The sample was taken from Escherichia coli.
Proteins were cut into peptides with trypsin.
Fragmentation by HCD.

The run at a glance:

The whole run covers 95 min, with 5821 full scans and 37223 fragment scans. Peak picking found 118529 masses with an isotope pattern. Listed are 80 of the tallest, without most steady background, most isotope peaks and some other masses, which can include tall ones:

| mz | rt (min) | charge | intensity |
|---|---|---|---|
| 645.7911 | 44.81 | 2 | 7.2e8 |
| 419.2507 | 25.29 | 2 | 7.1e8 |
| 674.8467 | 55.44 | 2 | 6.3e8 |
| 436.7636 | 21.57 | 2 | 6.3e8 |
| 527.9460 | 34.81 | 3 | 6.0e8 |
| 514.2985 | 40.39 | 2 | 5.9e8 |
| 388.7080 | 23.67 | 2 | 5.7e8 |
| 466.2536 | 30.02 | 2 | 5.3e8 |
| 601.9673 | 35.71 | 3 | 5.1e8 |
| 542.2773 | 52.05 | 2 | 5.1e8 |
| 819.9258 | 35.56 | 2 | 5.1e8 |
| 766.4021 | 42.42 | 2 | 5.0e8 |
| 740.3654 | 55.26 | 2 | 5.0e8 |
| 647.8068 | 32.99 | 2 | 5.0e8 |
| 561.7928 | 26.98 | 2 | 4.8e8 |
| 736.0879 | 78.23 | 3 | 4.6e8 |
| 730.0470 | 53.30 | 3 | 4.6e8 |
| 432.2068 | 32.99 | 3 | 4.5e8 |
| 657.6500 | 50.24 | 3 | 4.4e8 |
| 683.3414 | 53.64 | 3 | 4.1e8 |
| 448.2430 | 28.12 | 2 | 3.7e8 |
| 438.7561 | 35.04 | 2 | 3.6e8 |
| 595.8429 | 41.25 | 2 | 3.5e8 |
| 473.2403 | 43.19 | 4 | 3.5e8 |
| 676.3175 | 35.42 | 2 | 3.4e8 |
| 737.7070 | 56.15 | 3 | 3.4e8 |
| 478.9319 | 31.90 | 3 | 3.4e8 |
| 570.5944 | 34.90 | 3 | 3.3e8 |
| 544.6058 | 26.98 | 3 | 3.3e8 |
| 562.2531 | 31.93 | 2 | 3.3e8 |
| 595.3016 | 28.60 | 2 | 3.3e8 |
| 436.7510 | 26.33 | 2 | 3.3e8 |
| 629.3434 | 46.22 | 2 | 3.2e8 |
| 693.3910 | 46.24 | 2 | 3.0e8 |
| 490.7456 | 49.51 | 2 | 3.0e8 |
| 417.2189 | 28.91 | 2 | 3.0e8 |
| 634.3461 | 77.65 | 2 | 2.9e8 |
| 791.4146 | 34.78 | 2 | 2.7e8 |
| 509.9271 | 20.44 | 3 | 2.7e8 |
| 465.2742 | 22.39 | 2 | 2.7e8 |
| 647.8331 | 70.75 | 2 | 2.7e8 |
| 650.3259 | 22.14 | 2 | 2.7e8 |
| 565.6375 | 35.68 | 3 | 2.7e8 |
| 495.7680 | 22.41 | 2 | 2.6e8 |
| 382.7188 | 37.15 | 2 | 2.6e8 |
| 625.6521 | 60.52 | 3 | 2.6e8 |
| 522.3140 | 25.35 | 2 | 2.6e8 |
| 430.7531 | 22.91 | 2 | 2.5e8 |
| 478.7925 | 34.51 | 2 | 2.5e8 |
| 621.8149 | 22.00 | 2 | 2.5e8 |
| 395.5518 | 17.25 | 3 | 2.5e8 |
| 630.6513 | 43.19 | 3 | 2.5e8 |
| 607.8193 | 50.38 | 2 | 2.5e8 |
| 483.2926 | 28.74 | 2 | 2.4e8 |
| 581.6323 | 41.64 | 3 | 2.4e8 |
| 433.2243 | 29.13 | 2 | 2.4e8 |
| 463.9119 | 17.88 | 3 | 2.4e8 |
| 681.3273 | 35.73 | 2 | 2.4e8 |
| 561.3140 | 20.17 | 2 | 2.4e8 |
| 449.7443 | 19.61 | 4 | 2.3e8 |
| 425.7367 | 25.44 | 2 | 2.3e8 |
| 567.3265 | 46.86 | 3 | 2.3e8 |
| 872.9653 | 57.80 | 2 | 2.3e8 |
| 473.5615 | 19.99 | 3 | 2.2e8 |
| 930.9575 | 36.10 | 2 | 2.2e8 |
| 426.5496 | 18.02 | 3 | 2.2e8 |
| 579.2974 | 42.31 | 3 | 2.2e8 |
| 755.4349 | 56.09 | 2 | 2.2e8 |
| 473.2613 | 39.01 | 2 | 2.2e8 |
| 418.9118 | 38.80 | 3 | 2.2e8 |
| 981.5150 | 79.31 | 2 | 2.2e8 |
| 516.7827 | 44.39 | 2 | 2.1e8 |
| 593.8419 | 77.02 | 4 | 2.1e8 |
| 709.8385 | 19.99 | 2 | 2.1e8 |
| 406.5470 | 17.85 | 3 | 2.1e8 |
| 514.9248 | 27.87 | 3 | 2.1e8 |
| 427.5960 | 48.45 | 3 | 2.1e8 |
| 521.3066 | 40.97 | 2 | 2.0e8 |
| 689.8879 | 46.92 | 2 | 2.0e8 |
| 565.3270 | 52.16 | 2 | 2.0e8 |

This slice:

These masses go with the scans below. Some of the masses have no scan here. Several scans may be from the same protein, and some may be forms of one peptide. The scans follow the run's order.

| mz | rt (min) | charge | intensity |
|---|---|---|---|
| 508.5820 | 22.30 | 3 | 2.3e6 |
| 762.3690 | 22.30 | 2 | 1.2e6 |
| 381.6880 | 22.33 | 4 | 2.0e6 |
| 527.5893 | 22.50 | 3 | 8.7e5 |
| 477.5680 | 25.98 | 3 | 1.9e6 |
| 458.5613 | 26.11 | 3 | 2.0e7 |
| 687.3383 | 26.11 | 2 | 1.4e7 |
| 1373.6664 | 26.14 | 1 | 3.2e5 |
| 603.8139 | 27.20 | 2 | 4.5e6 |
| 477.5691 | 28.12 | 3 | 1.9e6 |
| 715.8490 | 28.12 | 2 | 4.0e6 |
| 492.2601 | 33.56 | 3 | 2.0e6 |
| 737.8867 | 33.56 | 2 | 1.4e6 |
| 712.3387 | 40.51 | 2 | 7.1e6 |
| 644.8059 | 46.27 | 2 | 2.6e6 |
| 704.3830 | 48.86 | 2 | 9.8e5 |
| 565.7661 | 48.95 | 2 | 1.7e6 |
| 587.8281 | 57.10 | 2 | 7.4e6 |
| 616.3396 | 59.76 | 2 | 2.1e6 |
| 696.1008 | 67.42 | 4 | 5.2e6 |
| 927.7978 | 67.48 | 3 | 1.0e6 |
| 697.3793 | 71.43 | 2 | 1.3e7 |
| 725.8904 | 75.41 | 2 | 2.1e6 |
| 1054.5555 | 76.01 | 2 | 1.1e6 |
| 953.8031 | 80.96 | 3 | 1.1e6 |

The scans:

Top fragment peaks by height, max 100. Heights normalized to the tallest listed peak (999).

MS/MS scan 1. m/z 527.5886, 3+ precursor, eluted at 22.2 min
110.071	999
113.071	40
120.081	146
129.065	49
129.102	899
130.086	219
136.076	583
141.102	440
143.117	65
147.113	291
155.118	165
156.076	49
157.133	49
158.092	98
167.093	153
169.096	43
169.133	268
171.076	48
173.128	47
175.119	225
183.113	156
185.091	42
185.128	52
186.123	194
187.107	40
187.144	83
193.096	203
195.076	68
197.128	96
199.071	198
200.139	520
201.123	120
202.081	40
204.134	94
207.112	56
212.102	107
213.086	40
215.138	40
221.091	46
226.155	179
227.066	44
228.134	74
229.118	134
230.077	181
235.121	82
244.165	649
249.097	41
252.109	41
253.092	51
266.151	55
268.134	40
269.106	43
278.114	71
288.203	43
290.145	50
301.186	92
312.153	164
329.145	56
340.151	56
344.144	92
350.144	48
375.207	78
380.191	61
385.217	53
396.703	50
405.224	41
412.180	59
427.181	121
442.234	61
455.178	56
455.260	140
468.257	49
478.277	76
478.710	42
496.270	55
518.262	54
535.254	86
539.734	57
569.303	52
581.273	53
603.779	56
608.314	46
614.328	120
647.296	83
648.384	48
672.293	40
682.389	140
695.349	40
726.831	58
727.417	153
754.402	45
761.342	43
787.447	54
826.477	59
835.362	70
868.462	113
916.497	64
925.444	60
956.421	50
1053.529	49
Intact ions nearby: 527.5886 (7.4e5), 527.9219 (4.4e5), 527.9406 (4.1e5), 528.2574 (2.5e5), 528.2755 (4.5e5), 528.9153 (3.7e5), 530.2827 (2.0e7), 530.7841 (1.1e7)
Likeliest peptide: [Carbamidomethyl]-KPDHYEEIHMPK
Assignment confidence: doubtful, 35%
Alternative assignments: K[Carbamidomethyl]PDHYEEIHMPK (doubtful, 35%)
Same sequence; the site is what is uncertain.
Protein: Cytochrome bo(3) ubiquinol oxidase subunit 1 (cyoB, P0ABJ0), if the peptide is right
Fragment annotation, taking the likeliest candidate: 110.071 [H immonium] | 129.102 [y1-H2O] | 244.165 [y2] | 136.076 [Y immonium] | 147.113 [y1] | 130.086 [y1-NH3] | 186.123 [b1] | 226.155 [y2-H2O] | 535.254 [b4] | 375.207 [y3] | 380.191 [b3-H2O] | 603.779 [b9++] | 266.151 [b2-NH3] | 956.421 [b7] | 350.144 [int. PDH] | 608.314 [y5-NH3] | 754.402 [y6] | 478.710 [b7++] | 268.134 [b4++]

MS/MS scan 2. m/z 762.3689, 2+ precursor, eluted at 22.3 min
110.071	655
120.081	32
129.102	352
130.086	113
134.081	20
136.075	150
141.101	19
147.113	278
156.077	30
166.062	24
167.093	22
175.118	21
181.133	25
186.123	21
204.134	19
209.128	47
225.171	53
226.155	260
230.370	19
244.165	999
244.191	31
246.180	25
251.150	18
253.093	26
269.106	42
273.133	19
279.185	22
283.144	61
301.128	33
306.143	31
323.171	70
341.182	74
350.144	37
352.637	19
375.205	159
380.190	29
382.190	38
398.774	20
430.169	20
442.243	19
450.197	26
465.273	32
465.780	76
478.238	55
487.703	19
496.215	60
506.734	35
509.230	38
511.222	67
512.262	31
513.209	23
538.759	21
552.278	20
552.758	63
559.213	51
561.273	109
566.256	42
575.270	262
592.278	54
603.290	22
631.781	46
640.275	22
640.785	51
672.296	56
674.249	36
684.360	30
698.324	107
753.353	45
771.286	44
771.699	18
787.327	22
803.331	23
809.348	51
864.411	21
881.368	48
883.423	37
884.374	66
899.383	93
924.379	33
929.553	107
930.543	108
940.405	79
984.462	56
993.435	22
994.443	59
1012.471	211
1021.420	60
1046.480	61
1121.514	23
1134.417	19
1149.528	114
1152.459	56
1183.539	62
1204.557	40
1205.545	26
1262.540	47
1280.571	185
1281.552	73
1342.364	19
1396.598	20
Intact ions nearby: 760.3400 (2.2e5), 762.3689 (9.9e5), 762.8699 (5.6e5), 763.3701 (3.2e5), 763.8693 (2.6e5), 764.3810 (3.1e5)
Likeliest peptide: KPDHYEEIHMPK
Assignment confidence: confident, 99%
Protein: Cytochrome bo(3) ubiquinol oxidase subunit 1 (cyoB, P0ABJ0)
Fragment annotation: 244.165 [y2] | 110.071 [H immonium] | 129.102 [y1-H2O] | 147.113 [y1] | 575.270 [b9++] | 226.155 [b2] | 1012.471 [b8] | 1280.571 [b10] | 375.205 [y3] | 136.075 [Y immonium] | 1149.528 [b9] | 130.086 [y1-NH3] | 698.324 [y11++] | 899.383 [b7] | 341.182 [b3] | 1281.552 [y10-NH3] | 323.171 [b3-H2O] | 1183.539 [y9] | 1046.480 [y8] | 478.238 [b4] | 592.278 [y9++] | 559.213 [int. HYEE] | 640.785 [b10++] | 881.368 [b7-H2O] | 209.128 [b2-NH3] | 1262.540 [b10-H2O] | 631.781 [b10-H2O++] | 753.353 [p-H2O++] | 269.106 [int. HM] | 566.256 [b9-H2O++] | 382.190 [int. IHM] | 883.423 [y7] | 350.144 [int. PDH] | 506.734 [b8++] | 301.128 [int. HY] | 512.262 [y4] | 380.190 [int. EIH] | 450.197 [b7++] | 253.093 [int. DH] | 513.209 [int. PDHY] | 430.169 [int. HYE] | 273.133 [int. HY-CO] | 251.150 [int. IH]

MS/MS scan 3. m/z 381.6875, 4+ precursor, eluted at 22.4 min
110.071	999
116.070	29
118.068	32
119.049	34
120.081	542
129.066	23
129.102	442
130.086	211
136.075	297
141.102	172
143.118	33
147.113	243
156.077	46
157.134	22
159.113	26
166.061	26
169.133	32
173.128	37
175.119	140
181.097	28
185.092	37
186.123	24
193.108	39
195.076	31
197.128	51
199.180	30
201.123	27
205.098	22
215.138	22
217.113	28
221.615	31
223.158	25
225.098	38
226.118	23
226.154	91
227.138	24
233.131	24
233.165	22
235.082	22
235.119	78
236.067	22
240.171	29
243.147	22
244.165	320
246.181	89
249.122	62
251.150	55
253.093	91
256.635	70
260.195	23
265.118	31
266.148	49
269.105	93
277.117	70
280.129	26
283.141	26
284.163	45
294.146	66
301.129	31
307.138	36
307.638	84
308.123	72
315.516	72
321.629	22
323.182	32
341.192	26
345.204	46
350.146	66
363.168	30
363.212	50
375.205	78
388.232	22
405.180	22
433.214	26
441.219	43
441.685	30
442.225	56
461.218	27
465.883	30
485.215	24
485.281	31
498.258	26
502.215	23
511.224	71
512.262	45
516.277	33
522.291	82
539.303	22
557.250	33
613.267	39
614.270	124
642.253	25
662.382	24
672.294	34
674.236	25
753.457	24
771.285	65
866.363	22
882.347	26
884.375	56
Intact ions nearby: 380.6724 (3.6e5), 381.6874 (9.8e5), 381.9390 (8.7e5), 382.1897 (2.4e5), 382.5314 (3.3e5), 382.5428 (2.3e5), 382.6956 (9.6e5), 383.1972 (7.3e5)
The same neutral mass as scan 2, in a different charge state and at about the same time. Recurring here: that scan's b2, y1, y2, y3 and y4.
Likeliest peptide: KPDHYEEIHMPK
Assignment confidence: confident, 99%
Protein: Cytochrome bo(3) ubiquinol oxidase subunit 1 (cyoB, P0ABJ0)
Fragment annotation: 110.071 [H immonium] | 129.102 [y1-H2O] | 244.165 [y2] | 136.075 [Y immonium] | 147.113 [y1] | 130.086 [y1-NH3] | 226.154 [b2] | 375.205 [y3] | 256.635 [y4++] | 350.146 [int. PDH] | 442.225 [y7++] | 512.262 [y4] | 441.685 [b7-NH3++] | 465.883 [y11+++] | 461.218 [b4-NH3] | 433.214 [y7-H2O++] | 642.253 [int. PDHYE] | 227.138 [y2-NH3]

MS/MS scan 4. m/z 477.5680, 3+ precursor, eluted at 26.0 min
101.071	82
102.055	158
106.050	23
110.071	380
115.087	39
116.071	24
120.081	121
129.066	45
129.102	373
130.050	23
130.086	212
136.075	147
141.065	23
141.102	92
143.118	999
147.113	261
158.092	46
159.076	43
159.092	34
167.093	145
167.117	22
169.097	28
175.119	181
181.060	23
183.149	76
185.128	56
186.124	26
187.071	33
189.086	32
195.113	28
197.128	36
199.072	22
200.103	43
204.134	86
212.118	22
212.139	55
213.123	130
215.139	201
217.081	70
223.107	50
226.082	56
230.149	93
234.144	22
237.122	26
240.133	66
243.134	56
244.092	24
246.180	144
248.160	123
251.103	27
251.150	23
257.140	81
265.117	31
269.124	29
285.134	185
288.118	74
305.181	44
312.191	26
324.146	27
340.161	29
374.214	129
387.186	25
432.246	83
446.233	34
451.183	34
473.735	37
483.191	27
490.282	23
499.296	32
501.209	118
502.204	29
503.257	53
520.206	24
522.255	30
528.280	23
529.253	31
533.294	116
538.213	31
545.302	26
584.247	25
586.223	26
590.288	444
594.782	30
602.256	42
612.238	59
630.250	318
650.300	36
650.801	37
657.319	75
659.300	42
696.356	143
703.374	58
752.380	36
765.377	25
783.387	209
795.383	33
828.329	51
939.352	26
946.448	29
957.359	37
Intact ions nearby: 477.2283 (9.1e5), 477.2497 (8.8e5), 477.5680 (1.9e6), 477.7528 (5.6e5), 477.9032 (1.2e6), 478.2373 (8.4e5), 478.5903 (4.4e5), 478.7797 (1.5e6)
Likeliest peptide: LENQH[Carbamidomethyl]FDEITK
Assignment confidence: leaning, 75%
Protein: Cytochrome bo(3) ubiquinol oxidase subunit 1 (cyoB, P0ABJ0), if the peptide is right
Fragment annotation: 110.071 [H immonium] | 129.102 [y1-H2O] | 147.113 [y1] | 130.086 [y1-NH3] | 215.139 [a2] | 102.055 [E immonium] | 248.160 [y2] | 120.081 [F immonium] | 230.149 [y2-H2O] | 101.071 [Q immonium] | 243.134 [b2] | 659.300 [y10++] | 650.801 [y10-NH3++] | 473.735 [y7++] | 650.300 [y10-H2O++] | 752.380 [y6] | 529.253 [y8-NH3++] | 594.782 [y9++] | 946.448 [y7] | 340.161 [b5++] | 586.223 [int. H[Carbamidomethyl]FDE] | 116.071 [y2-NH3++] | 490.282 [y4]

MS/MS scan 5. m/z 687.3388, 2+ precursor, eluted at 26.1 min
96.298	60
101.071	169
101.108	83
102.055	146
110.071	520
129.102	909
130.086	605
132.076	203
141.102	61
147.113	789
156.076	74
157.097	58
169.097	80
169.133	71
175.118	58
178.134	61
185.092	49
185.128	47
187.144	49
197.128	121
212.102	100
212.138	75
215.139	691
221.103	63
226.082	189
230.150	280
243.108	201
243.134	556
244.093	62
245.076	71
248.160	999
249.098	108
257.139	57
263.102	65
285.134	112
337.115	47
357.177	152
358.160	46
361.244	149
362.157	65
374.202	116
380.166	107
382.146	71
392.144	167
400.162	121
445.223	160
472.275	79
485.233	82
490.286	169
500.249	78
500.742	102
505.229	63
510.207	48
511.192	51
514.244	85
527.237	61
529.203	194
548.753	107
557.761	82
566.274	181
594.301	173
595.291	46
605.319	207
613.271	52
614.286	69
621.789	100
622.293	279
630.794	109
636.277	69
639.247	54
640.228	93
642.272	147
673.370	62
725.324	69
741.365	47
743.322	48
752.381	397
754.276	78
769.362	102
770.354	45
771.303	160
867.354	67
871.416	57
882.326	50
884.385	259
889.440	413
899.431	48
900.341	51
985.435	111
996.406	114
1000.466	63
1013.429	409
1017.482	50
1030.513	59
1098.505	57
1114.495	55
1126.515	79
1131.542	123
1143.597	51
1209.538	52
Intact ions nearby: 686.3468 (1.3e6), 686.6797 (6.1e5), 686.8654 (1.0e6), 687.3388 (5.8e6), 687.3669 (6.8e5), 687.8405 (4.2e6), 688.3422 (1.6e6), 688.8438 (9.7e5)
Likeliest peptide: LENQHFDEITK
Assignment confidence: confident, 99%
Protein: Cytochrome bo(3) ubiquinol oxidase subunit 1 (cyoB, P0ABJ0)
Fragment annotation: 248.160 [y2] | 129.102 [y1-H2O] | 147.113 [y1] | 215.139 [a2] | 130.086 [y1-NH3] | 243.134 [b2] | 110.071 [H immonium] | 889.440 [y7] | 1013.429 [b8] | 752.381 [y6] | 230.150 [y2-H2O] | 622.293 [b5] | 884.385 [b7] | 243.108 [int. NQ] | 529.203 [int. HFDE] | 226.082 [int. EN-H2O] | 566.274 [y9++] | 594.301 [a5] | 490.286 [y4] | 101.071 [Q immonium] | 392.144 [int. FDE] | 445.223 [y7++] | 357.177 [b3] | 361.244 [y3] | 102.055 [E immonium] | 1131.542 [y9] | 400.162 [int. HFD] | 996.406 [b8-NH3] | 285.134 [int. HF] | 985.435 [a8] | 630.794 [y10++] | 380.166 [int. NQH] | 769.362 [b6] | 500.742 [y8-NH3++] | 621.789 [y10-H2O++] | 101.108 [K immonium] | 485.233 [b4] | 557.761 [y9-NH3++] | 1126.515 [b9] | 472.275 [y4-H2O] | 500.249 [y8-H2O++] | 245.076 [int. DE] | 614.286 [b10++] | 867.354 [b7-NH3] | 263.102 [int. FD] | 1000.466 [y8-NH3] | 505.229 [int. FDEI] | 244.093 [int. EN] | 527.237 [int. NQHF] | 257.139 [int. HF-CO] | 741.365 [a6] | 358.160 [int. DEI]

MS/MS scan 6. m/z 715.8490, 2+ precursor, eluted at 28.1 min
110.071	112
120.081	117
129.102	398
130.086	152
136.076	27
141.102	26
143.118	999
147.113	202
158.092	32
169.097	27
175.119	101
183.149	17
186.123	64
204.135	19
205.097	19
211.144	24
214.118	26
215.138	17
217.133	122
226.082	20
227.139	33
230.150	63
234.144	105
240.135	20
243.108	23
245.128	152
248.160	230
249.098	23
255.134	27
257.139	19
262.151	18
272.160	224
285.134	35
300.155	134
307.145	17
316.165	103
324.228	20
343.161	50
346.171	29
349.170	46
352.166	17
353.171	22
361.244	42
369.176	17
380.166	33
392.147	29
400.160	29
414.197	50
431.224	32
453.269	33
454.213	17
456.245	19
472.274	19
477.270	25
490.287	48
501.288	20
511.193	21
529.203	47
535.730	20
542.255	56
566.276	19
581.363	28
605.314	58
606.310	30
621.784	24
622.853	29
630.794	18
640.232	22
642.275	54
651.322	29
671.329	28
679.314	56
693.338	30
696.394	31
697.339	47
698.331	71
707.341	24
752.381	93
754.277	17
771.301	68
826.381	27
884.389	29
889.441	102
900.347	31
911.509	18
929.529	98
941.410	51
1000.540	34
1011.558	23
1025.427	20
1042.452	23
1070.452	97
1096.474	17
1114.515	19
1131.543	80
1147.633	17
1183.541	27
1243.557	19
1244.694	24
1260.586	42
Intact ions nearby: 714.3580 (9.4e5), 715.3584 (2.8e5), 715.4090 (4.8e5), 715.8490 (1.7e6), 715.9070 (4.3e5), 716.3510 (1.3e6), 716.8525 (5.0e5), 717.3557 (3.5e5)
Compared with scan 5, this peptide measures about 57.02 Da heavier. Recurring here: that scan's y2, y3, y4, y6, y7, y9, y9++ and y10++. Moved by the same mass: scan 5's b2 to 300.155, b3 to 414.197, b4 to 542.255, b5 to 679.314, b6 to 826.381.
Likeliest peptide: [Carbamidomethyl]-LENQHFDEITK
Assignment confidence: fairly confident, 85%
Protein: Cytochrome bo(3) ubiquinol oxidase subunit 1 (cyoB, P0ABJ0)
Fragment annotation: 143.118 [a1] | 129.102 [y1-H2O] | 248.160 [y2] | 272.160 [a2] | 147.113 [y1] | 130.086 [y1-NH3] | 300.155 [b2] | 120.081 [F immonium] | 110.071 [H immonium] | 889.441 [y7] | 1070.452 [b8] | 752.381 [y6] | 1131.543 [y9] | 230.150 [y2-H2O] | 605.314 [y5] | 542.255 [b4] | 679.314 [b5] | 941.410 [b7] | 414.197 [b3] | 490.287 [y4] | 529.203 [int. HFDE] | 1260.586 [y10] | 361.244 [y3] | 285.134 [int. HF] | 380.166 [int. NQH] | 392.147 [int. FDE] | 400.160 [int. HFD] | 651.322 [a5] | 826.381 [b6] | 1183.541 [b9] | 707.341 [p-NH3++] | 621.784 [y10-H2O++] | 1042.452 [a8] | 243.108 [int. NQ] | 535.730 [b8++] | 257.139 [int. HF-CO] | 1114.515 [y9-NH3] | 472.274 [y4-H2O] | 1243.557 [y10-NH3] | 566.276 [y9++] | 630.794 [y10++] | 215.138 [int. IT]

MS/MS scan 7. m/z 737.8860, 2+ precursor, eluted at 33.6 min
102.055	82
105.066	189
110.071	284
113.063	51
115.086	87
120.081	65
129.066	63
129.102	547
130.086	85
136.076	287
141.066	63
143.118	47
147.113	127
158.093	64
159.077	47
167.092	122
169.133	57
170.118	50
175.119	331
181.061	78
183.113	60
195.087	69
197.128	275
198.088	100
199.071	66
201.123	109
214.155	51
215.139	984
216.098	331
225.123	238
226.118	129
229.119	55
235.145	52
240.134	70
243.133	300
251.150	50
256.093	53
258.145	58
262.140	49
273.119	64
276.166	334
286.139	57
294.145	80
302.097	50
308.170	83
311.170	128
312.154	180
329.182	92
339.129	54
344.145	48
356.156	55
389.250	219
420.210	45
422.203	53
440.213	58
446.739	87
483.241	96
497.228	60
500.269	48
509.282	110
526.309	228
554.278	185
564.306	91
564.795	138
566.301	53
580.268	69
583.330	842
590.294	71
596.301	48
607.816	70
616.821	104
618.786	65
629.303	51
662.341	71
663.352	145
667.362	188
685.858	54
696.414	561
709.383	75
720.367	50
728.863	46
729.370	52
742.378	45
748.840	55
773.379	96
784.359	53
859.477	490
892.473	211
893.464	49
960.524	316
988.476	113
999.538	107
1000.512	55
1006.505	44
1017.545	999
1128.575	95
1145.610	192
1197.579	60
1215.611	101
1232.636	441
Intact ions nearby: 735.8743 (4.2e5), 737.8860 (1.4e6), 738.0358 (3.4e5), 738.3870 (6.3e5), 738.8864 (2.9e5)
Likeliest peptide: ELSQGTYLGHITR
Assignment confidence: confident, 99%
Protein: tRNA-dihydrouridine(20/20a) synthase (dusA, Q8X5V6)
Fragment annotation: 1017.545 [y9] | 215.139 [a2] | 583.330 [y5] | 696.414 [y6] | 859.477 [y7] | 1232.636 [y11] | 276.166 [y2] | 216.098 [int. SQ] | 175.119 [y1] | 960.524 [y8] | 243.133 [b2] | 136.076 [Y immonium] | 110.071 [H immonium] | 225.123 [b2-H2O] | 526.309 [y4] | 389.250 [y3] | 1145.610 [y10] | 312.154 [b3-H2O] | 564.795 [y10-NH3++] | 311.170 [int. LSQ-H2O] | 167.092 [int. GH-CO] | 509.282 [y9++] | 201.123 [int. LS] | 999.538 [y9-H2O] | 616.821 [y11++] | 1215.611 [y11-NH3] | 198.088 [int. SQ-H2O] | 1128.575 [y10-NH3] | 329.182 [int. LSQ] | 564.306 [y10-H2O++] | 308.170 [int. LGH] | 102.055 [a1] | 607.816 [y11-H2O++] | 195.087 [int. GH] | 273.119 [int. SQG] | 158.093 [y1-NH3] | 141.066 [int. GT-H2O] | 183.113 [int. LS-H2O] | 440.213 [b4-H2O] | 1000.512 [y9-NH3] | 566.301 [y5-NH3] | 729.370 [p-NH3++] | 251.150 [int. HI] | 500.269 [y9-H2O++] | 159.077 [int. GT]

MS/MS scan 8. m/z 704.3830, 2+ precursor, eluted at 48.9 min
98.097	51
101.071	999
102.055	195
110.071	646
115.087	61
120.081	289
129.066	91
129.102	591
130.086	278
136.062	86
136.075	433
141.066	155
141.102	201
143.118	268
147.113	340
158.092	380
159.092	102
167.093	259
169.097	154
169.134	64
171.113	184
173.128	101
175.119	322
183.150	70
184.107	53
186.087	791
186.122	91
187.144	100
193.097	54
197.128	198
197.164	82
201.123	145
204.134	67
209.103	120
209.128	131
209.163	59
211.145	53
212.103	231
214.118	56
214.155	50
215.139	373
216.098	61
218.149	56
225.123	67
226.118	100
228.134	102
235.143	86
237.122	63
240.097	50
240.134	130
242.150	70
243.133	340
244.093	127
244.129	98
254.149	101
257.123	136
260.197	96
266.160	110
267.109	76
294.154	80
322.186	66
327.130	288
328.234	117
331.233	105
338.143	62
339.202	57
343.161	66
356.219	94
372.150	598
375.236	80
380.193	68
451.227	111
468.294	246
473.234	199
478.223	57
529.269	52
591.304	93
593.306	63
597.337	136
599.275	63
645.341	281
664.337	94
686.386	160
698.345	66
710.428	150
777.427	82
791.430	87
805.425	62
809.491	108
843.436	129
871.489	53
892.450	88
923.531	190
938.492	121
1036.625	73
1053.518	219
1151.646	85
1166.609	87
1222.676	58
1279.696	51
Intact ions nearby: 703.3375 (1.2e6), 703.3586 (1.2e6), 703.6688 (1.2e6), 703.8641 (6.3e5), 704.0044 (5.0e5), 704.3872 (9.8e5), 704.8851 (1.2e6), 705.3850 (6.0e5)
Likeliest peptide: [Carbamidomethyl]-AGADINVLEHALK
Assignment confidence: fairly confident, 90%
Protein: tRNA-dihydrouridine(20/20a) synthase (dusA, Q8X5V6)
Fragment annotation: 101.071 [a1] | 186.087 [b2] | 110.071 [H immonium] | 372.150 [b4] | 129.102 [y1-H2O] | 158.092 [a2] | 147.113 [y1] | 130.086 [y1-NH3] | 468.294 [y4] | 102.055 [E immonium] | 923.531 [y8] | 710.428 [y6] | 597.337 [y5] | 257.123 [b3] | 244.093 [int. GAD] | 451.227 [int. LEHA] | 809.491 [y7] | 331.233 [y3] | 260.197 [y2] | 129.066 [b1] | 1151.646 [y10] | 1036.625 [y9] | 380.193 [int. LEH] | 698.345 [b7] | 343.161 [int. DIN] | 322.186 [int. HAL] | 599.275 [b6] | 338.143 [int. EHA] | 1222.676 [y11] | 1279.696 [y12]

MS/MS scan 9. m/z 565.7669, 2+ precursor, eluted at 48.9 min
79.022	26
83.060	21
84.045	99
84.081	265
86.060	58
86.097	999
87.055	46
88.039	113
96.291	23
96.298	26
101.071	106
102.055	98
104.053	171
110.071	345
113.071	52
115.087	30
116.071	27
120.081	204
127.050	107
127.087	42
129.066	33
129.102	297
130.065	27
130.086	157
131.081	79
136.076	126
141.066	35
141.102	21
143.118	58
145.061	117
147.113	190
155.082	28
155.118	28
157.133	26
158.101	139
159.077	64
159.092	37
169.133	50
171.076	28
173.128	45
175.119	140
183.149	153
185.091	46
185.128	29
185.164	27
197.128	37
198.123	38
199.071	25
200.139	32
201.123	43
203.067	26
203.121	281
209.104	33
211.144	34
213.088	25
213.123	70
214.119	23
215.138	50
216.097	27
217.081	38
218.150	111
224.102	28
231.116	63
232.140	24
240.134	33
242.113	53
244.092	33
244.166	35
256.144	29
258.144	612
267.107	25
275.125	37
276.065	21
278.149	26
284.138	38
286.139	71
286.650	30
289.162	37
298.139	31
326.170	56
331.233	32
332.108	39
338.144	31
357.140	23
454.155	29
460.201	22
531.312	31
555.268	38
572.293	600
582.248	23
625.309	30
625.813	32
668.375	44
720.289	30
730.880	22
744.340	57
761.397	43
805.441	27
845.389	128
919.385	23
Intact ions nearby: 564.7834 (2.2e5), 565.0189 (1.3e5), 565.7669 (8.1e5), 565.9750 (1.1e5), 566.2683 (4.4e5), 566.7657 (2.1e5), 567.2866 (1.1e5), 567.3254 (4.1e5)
Likeliest peptide: [Carbamidomethyl]-DLTGDPWGGR
Assignment confidence: tentative, 60%
Protein: Cytochrome bo(3) ubiquinol oxidase subunit 1 (cyoB, P0ABJ0), if the peptide is right
Fragment annotation: 86.097 [L/I immonium] | 258.144 [a2] | 572.293 [y5] | 175.119 [y1] | 845.389 [y8] | 145.061 [a1] | 88.039 [D immonium] | 286.139 [b2] | 744.340 [y7] | 555.268 [y5-NH3] | 159.092 [W immonium] | 289.162 [y3] | 286.650 [y5++] | 232.140 [y2]

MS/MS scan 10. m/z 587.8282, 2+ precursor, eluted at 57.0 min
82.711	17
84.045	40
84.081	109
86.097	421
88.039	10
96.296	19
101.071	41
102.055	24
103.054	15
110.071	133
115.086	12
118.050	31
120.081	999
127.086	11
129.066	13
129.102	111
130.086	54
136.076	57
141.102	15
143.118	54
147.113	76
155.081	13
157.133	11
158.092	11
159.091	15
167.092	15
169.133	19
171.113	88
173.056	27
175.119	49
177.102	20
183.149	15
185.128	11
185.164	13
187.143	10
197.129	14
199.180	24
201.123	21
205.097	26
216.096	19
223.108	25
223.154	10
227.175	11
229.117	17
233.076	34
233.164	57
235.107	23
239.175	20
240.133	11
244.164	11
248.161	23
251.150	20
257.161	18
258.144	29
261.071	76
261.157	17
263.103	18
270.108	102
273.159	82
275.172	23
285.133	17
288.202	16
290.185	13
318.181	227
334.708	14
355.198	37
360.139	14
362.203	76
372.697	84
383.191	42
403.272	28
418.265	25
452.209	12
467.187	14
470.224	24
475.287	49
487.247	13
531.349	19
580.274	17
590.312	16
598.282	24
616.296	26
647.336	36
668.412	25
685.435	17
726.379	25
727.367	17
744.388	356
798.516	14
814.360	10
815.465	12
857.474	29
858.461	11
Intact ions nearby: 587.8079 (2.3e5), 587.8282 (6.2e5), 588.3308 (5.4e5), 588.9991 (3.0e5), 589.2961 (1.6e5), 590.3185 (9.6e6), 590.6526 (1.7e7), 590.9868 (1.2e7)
Likeliest peptide: LGFLPGDLSQK
Assignment confidence: confident, 99%
Protein: PhoH-like protein (ybeZ, P0A9K5)
Fragment annotation: 120.081 [F immonium] | 86.097 [L/I immonium] | 744.388 [y7] | 318.181 [b3] | 129.102 [y1-H2O] | 84.081 [K-NH3 immonium] | 270.108 [int. PGD] | 171.113 [b2] | 372.697 [y7++] | 147.113 [y1] | 362.203 [y3] | 233.164 [int. FL-CO] | 143.118 [a2] | 130.086 [y1-NH3] | 475.287 [y4] | 383.191 [int. LPGD] | 101.071 [Q immonium] | 84.045 [Q-NH3 immonium] | 647.336 [y6] | 258.144 [y2-NH3] | 857.474 [y8] | 173.056 [int. GD] | 205.097 [int. GF] | 726.379 [y7-H2O] | 598.282 [int. PGDLSQ] | 470.224 [int. PGDLS] | 275.172 [y2] | 201.123 [int. LS] | 177.102 [int. GF-CO] | 216.096 [int. SQ] | 257.161 [y2-H2O] | 229.117 [int. DL] | 261.157 [int. FL] | 727.367 [y7-NH3] | 590.312 [y5] | 155.081 [int. PG] | 290.185 [a3] | 127.086 [int. PG-CO] | 88.039 [D immonium]

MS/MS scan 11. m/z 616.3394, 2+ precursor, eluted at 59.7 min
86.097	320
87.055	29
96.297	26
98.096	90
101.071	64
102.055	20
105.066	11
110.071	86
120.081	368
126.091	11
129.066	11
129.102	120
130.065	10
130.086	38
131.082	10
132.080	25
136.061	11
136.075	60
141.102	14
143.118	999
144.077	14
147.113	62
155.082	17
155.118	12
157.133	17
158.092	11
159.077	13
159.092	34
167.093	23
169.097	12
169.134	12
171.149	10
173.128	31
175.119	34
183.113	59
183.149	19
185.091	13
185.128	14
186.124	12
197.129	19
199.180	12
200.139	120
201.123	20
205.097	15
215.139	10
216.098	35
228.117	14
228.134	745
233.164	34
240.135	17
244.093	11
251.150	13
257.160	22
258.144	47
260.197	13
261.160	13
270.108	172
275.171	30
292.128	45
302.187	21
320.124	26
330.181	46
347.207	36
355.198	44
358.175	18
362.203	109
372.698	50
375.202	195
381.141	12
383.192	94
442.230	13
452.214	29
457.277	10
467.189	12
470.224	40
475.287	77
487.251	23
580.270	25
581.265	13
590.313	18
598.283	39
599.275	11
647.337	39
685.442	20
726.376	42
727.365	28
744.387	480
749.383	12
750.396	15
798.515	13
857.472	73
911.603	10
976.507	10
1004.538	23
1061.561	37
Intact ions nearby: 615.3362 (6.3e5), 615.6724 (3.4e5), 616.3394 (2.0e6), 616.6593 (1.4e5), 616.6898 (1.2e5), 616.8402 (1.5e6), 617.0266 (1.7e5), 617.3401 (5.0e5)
Compared with scan 10, this peptide measures about 57.02 Da heavier. The peaks in common include scan 10's y2, y3, y4, y5, y6, y7, y7++ and y8. Moved by the same mass: that scan's b2 to 228.134, b3 to 375.202.
Likeliest peptide: [Carbamidomethyl]-LGFLPGDLSQK
Assignment confidence: fairly confident, 90%
Protein: PhoH-like protein (ybeZ, P0A9K5)
Fragment annotation: 143.118 [a1] | 228.134 [b2] | 744.387 [y7] | 120.081 [F immonium] | 86.097 [L/I immonium] | 375.202 [b3] | 270.108 [int. PGD] | 200.139 [a2] | 129.102 [y1-H2O] | 362.203 [y3] | 383.192 [int. LPGD] | 475.287 [y4] | 857.472 [y8] | 101.071 [Q immonium] | 147.113 [y1] | 183.113 [int. LS-H2O] | 372.698 [y7++] | 258.144 [y2-NH3] | 726.376 [y7-H2O] | 470.224 [int. PGDLS] | 647.337 [y6] | 598.283 [int. PGDLSQ] | 130.086 [y1-NH3] | 1061.561 [y10] | 347.207 [a3] | 216.098 [int. SQ] | 233.164 [int. FL-CO] | 173.128 [int. LS-CO] | 275.171 [y2] | 727.365 [y7-NH3] | 1004.538 [y9] | 257.160 [y2-H2O] | 201.123 [int. LS] | 590.313 [y5] | 155.082 [int. PG] | 205.097 [int. GF] | 261.160 [int. FL] | 457.277 [y4-H2O]

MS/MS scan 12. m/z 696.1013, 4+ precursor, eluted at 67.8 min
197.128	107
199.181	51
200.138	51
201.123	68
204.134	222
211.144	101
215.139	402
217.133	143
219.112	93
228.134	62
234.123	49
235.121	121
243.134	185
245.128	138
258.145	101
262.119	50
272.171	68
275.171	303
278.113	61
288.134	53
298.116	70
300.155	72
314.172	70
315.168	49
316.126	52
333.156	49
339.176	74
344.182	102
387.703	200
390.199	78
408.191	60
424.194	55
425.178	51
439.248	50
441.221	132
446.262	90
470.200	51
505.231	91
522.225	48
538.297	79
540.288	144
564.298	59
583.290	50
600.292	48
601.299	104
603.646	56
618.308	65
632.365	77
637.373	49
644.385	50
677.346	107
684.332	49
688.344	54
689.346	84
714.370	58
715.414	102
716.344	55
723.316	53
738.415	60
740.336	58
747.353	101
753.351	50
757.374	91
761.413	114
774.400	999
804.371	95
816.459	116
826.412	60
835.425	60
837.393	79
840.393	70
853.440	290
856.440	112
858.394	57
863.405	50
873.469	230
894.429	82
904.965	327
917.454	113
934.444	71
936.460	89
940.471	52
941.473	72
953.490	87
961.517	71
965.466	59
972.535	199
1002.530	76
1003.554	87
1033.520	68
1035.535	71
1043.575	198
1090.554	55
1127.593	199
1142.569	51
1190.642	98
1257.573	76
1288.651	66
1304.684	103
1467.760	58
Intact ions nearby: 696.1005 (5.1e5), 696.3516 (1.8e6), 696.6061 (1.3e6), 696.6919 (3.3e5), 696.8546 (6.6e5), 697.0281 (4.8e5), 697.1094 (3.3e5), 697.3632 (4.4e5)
Likeliest peptide: TLEWATSSPPPFYNFAVVPHVHER
Assignment confidence: confident, 99%
Protein: Cytochrome bo(3) ubiquinol oxidase subunit 1 (cyoB, P0ABJ0)
Fragment annotation: 774.400 [y6] | 215.139 [b2] | 904.965 [y15++] | 873.469 [y7] | 387.703 [y6++] | 972.535 [y8] | 1043.575 [y9] | 243.134 [int. LE] | 540.288 [y4] | 217.133 [int. PF-CO] | 245.128 [int. PF] | 441.221 [y3] | 235.121 [int. PH] | 856.440 [y14++] | 197.128 [b2-H2O] | 677.346 [y5] | 601.299 [b5] | 1304.684 [y11] | 344.182 [b3] | 1190.642 [y10] | 219.112 [int. FA] | 757.374 [y6-NH3] | 953.490 [y16++] | 339.176 [y5++] | 278.113 [int. YN] | 408.191 [int. PFY] | 740.336 [int. PFYNFA] | 1467.760 [y12] | 858.394 [b8-H2O] | 603.646 [y15+++] | 716.344 [int. PPPFYN] | 424.194 [y3-NH3] | 262.119 [int. NF] | 583.290 [b5-H2O] | 684.332 [b6-H2O] | 234.123 [int. NF-CO] | 333.156 [int. NFA] | 600.292 [int. PHVHE]

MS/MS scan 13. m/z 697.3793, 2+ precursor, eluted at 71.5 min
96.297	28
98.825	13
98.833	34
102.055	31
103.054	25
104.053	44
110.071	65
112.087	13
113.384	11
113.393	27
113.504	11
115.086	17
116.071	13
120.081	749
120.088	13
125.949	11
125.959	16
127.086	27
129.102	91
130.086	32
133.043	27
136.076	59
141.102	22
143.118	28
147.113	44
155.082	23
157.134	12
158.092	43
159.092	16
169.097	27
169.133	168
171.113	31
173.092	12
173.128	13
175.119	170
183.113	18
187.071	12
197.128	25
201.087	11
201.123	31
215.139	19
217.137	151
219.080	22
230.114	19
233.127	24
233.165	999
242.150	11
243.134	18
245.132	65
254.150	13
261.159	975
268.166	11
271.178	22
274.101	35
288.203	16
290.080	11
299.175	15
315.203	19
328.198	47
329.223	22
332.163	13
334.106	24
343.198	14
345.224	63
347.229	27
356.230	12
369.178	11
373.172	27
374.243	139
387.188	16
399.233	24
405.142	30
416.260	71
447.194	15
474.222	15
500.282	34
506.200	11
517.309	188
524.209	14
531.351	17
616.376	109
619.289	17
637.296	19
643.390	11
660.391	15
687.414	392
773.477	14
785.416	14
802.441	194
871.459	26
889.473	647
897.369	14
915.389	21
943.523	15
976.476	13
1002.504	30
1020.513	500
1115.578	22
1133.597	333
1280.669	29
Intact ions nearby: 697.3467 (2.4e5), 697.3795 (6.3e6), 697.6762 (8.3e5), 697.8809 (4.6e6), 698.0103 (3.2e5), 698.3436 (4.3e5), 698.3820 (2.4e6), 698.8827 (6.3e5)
Likeliest peptide: LFLMSDAVTAGLR
Assignment confidence: confident, 99%
Protein: Protein YchN (ychN, P0AB53)
Fragment annotation: 233.165 [a2] | 261.159 [b2] | 120.081 [F immonium] | 889.473 [y9] | 1020.513 [y10] | 687.414 [y7] | 1133.597 [y11] | 802.441 [y8] | 517.309 [y5] | 175.119 [y1] | 217.137 [int. LM-CO] | 374.243 [b3] | 616.376 [y6] | 416.260 [y4] | 245.132 [int. LM] | 345.224 [y3] | 328.198 [y3-NH3] | 104.053 [M immonium] | 158.092 [y1-NH3] | 274.101 [int. SDA] | 500.282 [y5-NH3] | 171.113 [int. AV] | 201.123 [int. VT] | 405.142 [int. MSDA] | 1002.504 [y10-H2O] | 1280.669 [y12] | 143.118 [int. AV-CO] | 373.172 [int. SDAV] | 871.459 [y9-H2O] | 399.233 [y4-NH3] | 334.106 [int. MSD] | 155.082 [int. TA-H2O] | 219.080 [int. MS] | 271.178 [y2-NH3] | 1115.578 [y11-H2O] | 230.114 [int. TAG] | 183.113 [int. VT-H2O] | 288.203 [y2] | 387.188 [int. DAVT] | 447.194 [int. LMSD] | 343.198 [int. AVTA] | 785.416 [y8-NH3] | 173.128 [int. VT-CO] | 332.163 [int. LMS] | 112.087 [R-NH3 immonium] | 187.071 [int. DA] | 173.092 [int. TA] | 356.230 [b3-H2O] | 242.150 [int. AGL]

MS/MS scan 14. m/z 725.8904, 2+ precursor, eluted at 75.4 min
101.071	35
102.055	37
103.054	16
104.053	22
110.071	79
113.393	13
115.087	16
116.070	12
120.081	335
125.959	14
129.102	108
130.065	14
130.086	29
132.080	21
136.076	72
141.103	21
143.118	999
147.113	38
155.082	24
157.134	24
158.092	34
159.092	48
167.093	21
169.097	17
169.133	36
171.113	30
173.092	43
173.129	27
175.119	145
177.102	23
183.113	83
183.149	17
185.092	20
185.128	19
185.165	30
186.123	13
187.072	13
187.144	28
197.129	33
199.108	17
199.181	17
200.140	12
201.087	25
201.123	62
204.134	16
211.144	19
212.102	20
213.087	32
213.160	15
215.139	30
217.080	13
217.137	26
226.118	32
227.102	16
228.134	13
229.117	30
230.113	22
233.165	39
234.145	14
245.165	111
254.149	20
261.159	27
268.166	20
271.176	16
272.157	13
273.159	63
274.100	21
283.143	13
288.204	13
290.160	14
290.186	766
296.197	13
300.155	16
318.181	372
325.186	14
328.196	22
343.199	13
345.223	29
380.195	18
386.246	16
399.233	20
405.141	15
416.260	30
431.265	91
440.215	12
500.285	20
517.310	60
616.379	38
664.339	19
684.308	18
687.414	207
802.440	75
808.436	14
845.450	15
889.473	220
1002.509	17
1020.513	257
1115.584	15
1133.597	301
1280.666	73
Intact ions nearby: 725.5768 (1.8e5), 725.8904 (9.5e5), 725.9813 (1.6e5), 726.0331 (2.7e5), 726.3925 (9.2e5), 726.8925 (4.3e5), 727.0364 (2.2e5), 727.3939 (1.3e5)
Relative to scan 13, this peptide measures about 57.02 Da heavier. Recurring here: scan 13's y5, y6, y7, y8, y9, y10, y11 and y12. Shifted by that mass: scan 13's b2 to 318.181, b3 to 431.265.
Likeliest peptide: [Carbamidomethyl]-LFLMSDAVTAGLR
Assignment confidence: fairly confident, 85%
Protein: Protein YchN (ychN, P0AB53)
Fragment annotation: 143.118 [a1] | 290.186 [a2] | 318.181 [b2] | 120.081 [F immonium] | 1133.597 [y11] | 1020.513 [y10] | 889.473 [y9] | 687.414 [y7] | 175.119 [y1] | 431.265 [b3] | 183.113 [int. VT-H2O] | 802.440 [y8] | 1280.666 [y12] | 201.123 [int. VT] | 517.310 [y5] | 173.092 [int. TA] | 233.165 [int. FL-CO] | 616.379 [y6] | 158.092 [y1-NH3] | 171.113 [b1] | 416.260 [y4] | 345.223 [y3] | 173.129 [int. VT-CO] | 261.159 [int. FL] | 155.082 [int. TA-H2O] | 328.196 [y3-NH3] | 230.113 [int. TAG] | 104.053 [M immonium] | 500.285 [y5-NH3] | 212.102 [int. TAG-H2O] | 399.233 [y4-NH3] | 1002.509 [y10-H2O] | 271.176 [y2-NH3] | 405.141 [int. MSDA] | 1115.584 [y11-H2O] | 187.072 [int. DA] | 343.199 [int. AVTA] | 288.204 [y2]

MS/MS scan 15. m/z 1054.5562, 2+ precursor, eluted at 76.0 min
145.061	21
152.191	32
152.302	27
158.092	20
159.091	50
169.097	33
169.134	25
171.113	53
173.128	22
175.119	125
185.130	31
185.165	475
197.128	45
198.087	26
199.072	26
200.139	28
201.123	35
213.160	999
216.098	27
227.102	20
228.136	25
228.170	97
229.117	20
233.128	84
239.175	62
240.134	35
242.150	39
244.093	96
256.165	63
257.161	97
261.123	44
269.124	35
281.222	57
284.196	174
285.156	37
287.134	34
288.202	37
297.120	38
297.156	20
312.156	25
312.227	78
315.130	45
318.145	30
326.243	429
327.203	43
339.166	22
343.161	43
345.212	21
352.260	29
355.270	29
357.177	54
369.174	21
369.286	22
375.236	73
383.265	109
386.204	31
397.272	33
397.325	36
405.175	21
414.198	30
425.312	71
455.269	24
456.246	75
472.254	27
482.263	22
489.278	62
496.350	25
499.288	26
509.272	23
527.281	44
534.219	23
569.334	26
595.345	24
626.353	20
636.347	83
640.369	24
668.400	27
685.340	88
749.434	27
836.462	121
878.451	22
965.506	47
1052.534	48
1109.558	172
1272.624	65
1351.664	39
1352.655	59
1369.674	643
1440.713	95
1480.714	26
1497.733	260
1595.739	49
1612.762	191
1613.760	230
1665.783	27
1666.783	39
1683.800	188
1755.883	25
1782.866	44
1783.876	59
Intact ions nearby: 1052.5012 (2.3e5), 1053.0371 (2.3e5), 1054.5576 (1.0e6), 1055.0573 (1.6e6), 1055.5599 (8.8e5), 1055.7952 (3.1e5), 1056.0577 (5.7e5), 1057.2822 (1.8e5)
Likeliest peptide: IVIVAN[Deamidated]GAPYGSESLFNSLR
Assignment confidence: confident, 99%
Protein: Protein YchN (ychN, P0AB53)
Fragment annotation: 213.160 [b2] | 1369.674 [y12] | 185.165 [a2] | 326.243 [b3] | 1497.733 [y14] | 1613.760 [y15 M+1] | 1612.762 [y15] | 1683.800 [y16] | 284.196 [int. IVA] | 1109.558 [y10] | 175.119 [y1] | 836.462 [y7] | 383.265 [int. VIVA] | 244.093 [int. AN[Deamidated]G] | 1440.713 [y13] | 685.340 [y12++] | 233.128 [int. PY-CO] | 636.347 [y5] | 312.227 [int. VIV] | 375.236 [y3] | 425.312 [b4] | 489.278 [y4] | 1352.655 [y12-NH3] | 1783.876 [y17 M+1] | 171.113 [int. VA] | 1595.739 [y15-NH3] | 1052.534 [y9] | 965.506 [y8] | 315.130 [int. AN[Deamidated]GA] | 1782.866 [y17] | 261.123 [int. PY] | 343.161 [int. VAN[Deamidated]G] | 1666.783 [y16-NH3] | 1351.664 [y12-H2O] | 288.202 [y2] | 201.123 [int. SL] | 169.097 [int. AP] | 318.145 [int. PYG] | 668.400 [b7] | 472.254 [y4-NH3] | 1665.783 [y16-H2O] | 749.434 [y6] | 1480.714 [y14-NH3] | 496.350 [b5] | 534.219 [int. PYGSE] | 173.128 [int. SL-CO] | 405.175 [int. PYGS] | 145.061 [int. GS] | 158.092 [y1-NH3]

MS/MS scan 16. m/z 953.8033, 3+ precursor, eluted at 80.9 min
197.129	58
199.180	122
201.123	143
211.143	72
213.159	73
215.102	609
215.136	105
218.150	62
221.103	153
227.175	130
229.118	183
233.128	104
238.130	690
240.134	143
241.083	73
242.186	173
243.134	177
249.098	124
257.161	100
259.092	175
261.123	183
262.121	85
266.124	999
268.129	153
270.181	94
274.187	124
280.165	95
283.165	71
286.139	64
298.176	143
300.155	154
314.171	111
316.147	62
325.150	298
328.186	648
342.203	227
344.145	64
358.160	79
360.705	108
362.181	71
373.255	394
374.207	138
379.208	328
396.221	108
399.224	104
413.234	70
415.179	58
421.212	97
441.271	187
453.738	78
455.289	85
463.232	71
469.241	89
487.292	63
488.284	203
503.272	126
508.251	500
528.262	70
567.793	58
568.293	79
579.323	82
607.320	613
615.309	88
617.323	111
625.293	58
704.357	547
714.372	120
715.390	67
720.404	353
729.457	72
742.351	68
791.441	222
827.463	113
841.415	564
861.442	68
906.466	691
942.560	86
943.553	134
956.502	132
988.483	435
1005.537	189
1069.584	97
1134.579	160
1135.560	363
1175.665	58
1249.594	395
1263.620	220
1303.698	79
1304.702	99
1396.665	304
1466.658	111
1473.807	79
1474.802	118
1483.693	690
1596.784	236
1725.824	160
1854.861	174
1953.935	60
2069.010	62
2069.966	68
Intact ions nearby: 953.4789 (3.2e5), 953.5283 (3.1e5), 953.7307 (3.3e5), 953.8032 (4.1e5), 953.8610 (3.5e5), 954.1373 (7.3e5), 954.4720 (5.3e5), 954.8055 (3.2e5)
Likeliest peptide: H[Carbamidomethyl]AIEVLADVEEISFNFFHSEDVVR
Assignment confidence: tentative, 50%
Alternative assignments: [Carbamidomethyl]-HAIEVLADVEEISFNFFHSEDVVR (doubtful, 20%)
Same sequence; the site is what is uncertain.
Protein: PhoH-like protein (ybeZ, P0A9K5), if the peptide is right
Fragment annotation, taking the likeliest candidate: 266.124 [b2] | 906.466 [b8] | 238.130 [a2] | 1483.693 [y12] | 607.320 [b5] | 215.102 [int. DV] | 841.415 [y7] | 704.357 [y6] | 508.251 [b4] | 988.483 [y8] | 1249.594 [y10] | 373.255 [y3] | 1135.560 [y9] | 720.404 [b6] | 379.208 [b3] | 1396.665 [y11] | 1596.784 [y13] | 342.203 [int. IEV] | 791.441 [b7] | 1263.620 [b11] | 488.284 [y4] | 1005.537 [b9] | 229.118 [int. EV] | 243.134 [int. IE] | 259.092 [int. EE] | 1854.861 [y15] | 1725.824 [y14] | 1134.579 [b10] | 300.155 [int. LAD] | 201.123 [int. IS] | 503.272 [b9++] | 274.187 [y2] | 617.323 [y5] | 314.171 [int. AIE] | 1466.658 [y12-NH3] | 396.221 [b7++] | 360.705 [b6++] | 399.224 [int. VLAD] | 257.161 [y2-NH3] | 421.212 [y7++] | 455.289 [int. IEVL] | 579.323 [a5] | 568.293 [b10++ M+1] | 358.160 [int. VEE] | 453.738 [b8++] | 213.159 [int. VL] | 241.083 [int. EE-H2O] | 742.351 [y12++] | 286.139 [int. ADV] | 344.145 [int. DVE] | 1953.935 [y16] | 415.179 [int. ADVE] | 567.793 [b10++]

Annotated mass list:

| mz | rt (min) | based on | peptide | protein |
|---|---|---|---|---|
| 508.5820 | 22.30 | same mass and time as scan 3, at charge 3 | KPDHYEEIHMPK | cyoB |
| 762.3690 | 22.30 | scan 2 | KPDHYEEIHMPK | cyoB |
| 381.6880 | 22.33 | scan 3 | KPDHYEEIHMPK | cyoB |
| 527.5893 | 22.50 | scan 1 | [Carbamidomethyl]-KPDHYEEIHMPK (only a guess) | cyoB, if the peptide is right |
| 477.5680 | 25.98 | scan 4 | LENQH[Carbamidomethyl]FDEITK (uncertain) | cyoB, if the peptide is right |
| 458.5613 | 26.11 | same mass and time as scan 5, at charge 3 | LENQHFDEITK | cyoB |
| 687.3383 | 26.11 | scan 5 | LENQHFDEITK | cyoB |
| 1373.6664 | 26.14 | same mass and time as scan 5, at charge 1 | LENQHFDEITK | cyoB |
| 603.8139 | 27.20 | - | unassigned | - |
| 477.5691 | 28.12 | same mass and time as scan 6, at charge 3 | [Carbamidomethyl]-LENQHFDEITK | cyoB |
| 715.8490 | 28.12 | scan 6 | [Carbamidomethyl]-LENQHFDEITK | cyoB |
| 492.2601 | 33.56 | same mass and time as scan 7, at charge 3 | ELSQGTYLGHITR | dusA |
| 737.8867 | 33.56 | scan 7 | ELSQGTYLGHITR | dusA |
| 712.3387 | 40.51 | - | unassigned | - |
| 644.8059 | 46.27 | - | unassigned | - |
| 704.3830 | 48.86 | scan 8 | [Carbamidomethyl]-AGADINVLEHALK | dusA |
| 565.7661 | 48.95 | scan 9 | [Carbamidomethyl]-DLTGDPWGGR (uncertain) | cyoB, if the peptide is right |
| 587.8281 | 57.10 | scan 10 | LGFLPGDLSQK | ybeZ |
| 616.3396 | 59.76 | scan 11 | [Carbamidomethyl]-LGFLPGDLSQK | ybeZ |
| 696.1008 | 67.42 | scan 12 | TLEWATSSPPPFYNFAVVPHVHER | cyoB |
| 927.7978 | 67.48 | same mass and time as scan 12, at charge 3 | TLEWATSSPPPFYNFAVVPHVHER | cyoB |
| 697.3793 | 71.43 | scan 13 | LFLMSDAVTAGLR | ychN |
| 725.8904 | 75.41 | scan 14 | [Carbamidomethyl]-LFLMSDAVTAGLR | ychN |
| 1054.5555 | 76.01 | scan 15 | IVIVAN[Deamidated]GAPYGSESLFNSLR | ychN |
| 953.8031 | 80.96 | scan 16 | H[Carbamidomethyl]AIEVLADVEEISFNFFHSEDVVR (only a guess) | ybeZ, if the peptide is right |

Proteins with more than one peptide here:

- Scans 2, 3, 5, 6 and 12: 3 peptides of Cytochrome bo(3) ubiquinol oxidase subunit 1 (cyoB, P0ABJ0). These scans cover residues 538-561, 576-587 and 646-656 of its 663 residues. Scans 1, 4 and 9 may belong here too.
- Scans 7 and 8: 2 peptides of tRNA-dihydrouridine(20/20a) synthase (dusA, Q8X5V6). These scans cover residues 289-301 and 327-339 of its 345 residues.
- Scans 13, 14 and 15: 2 peptides of Protein YchN (ychN, P0AB53). These scans cover residues 4-23 and 39-51 of its 117 residues.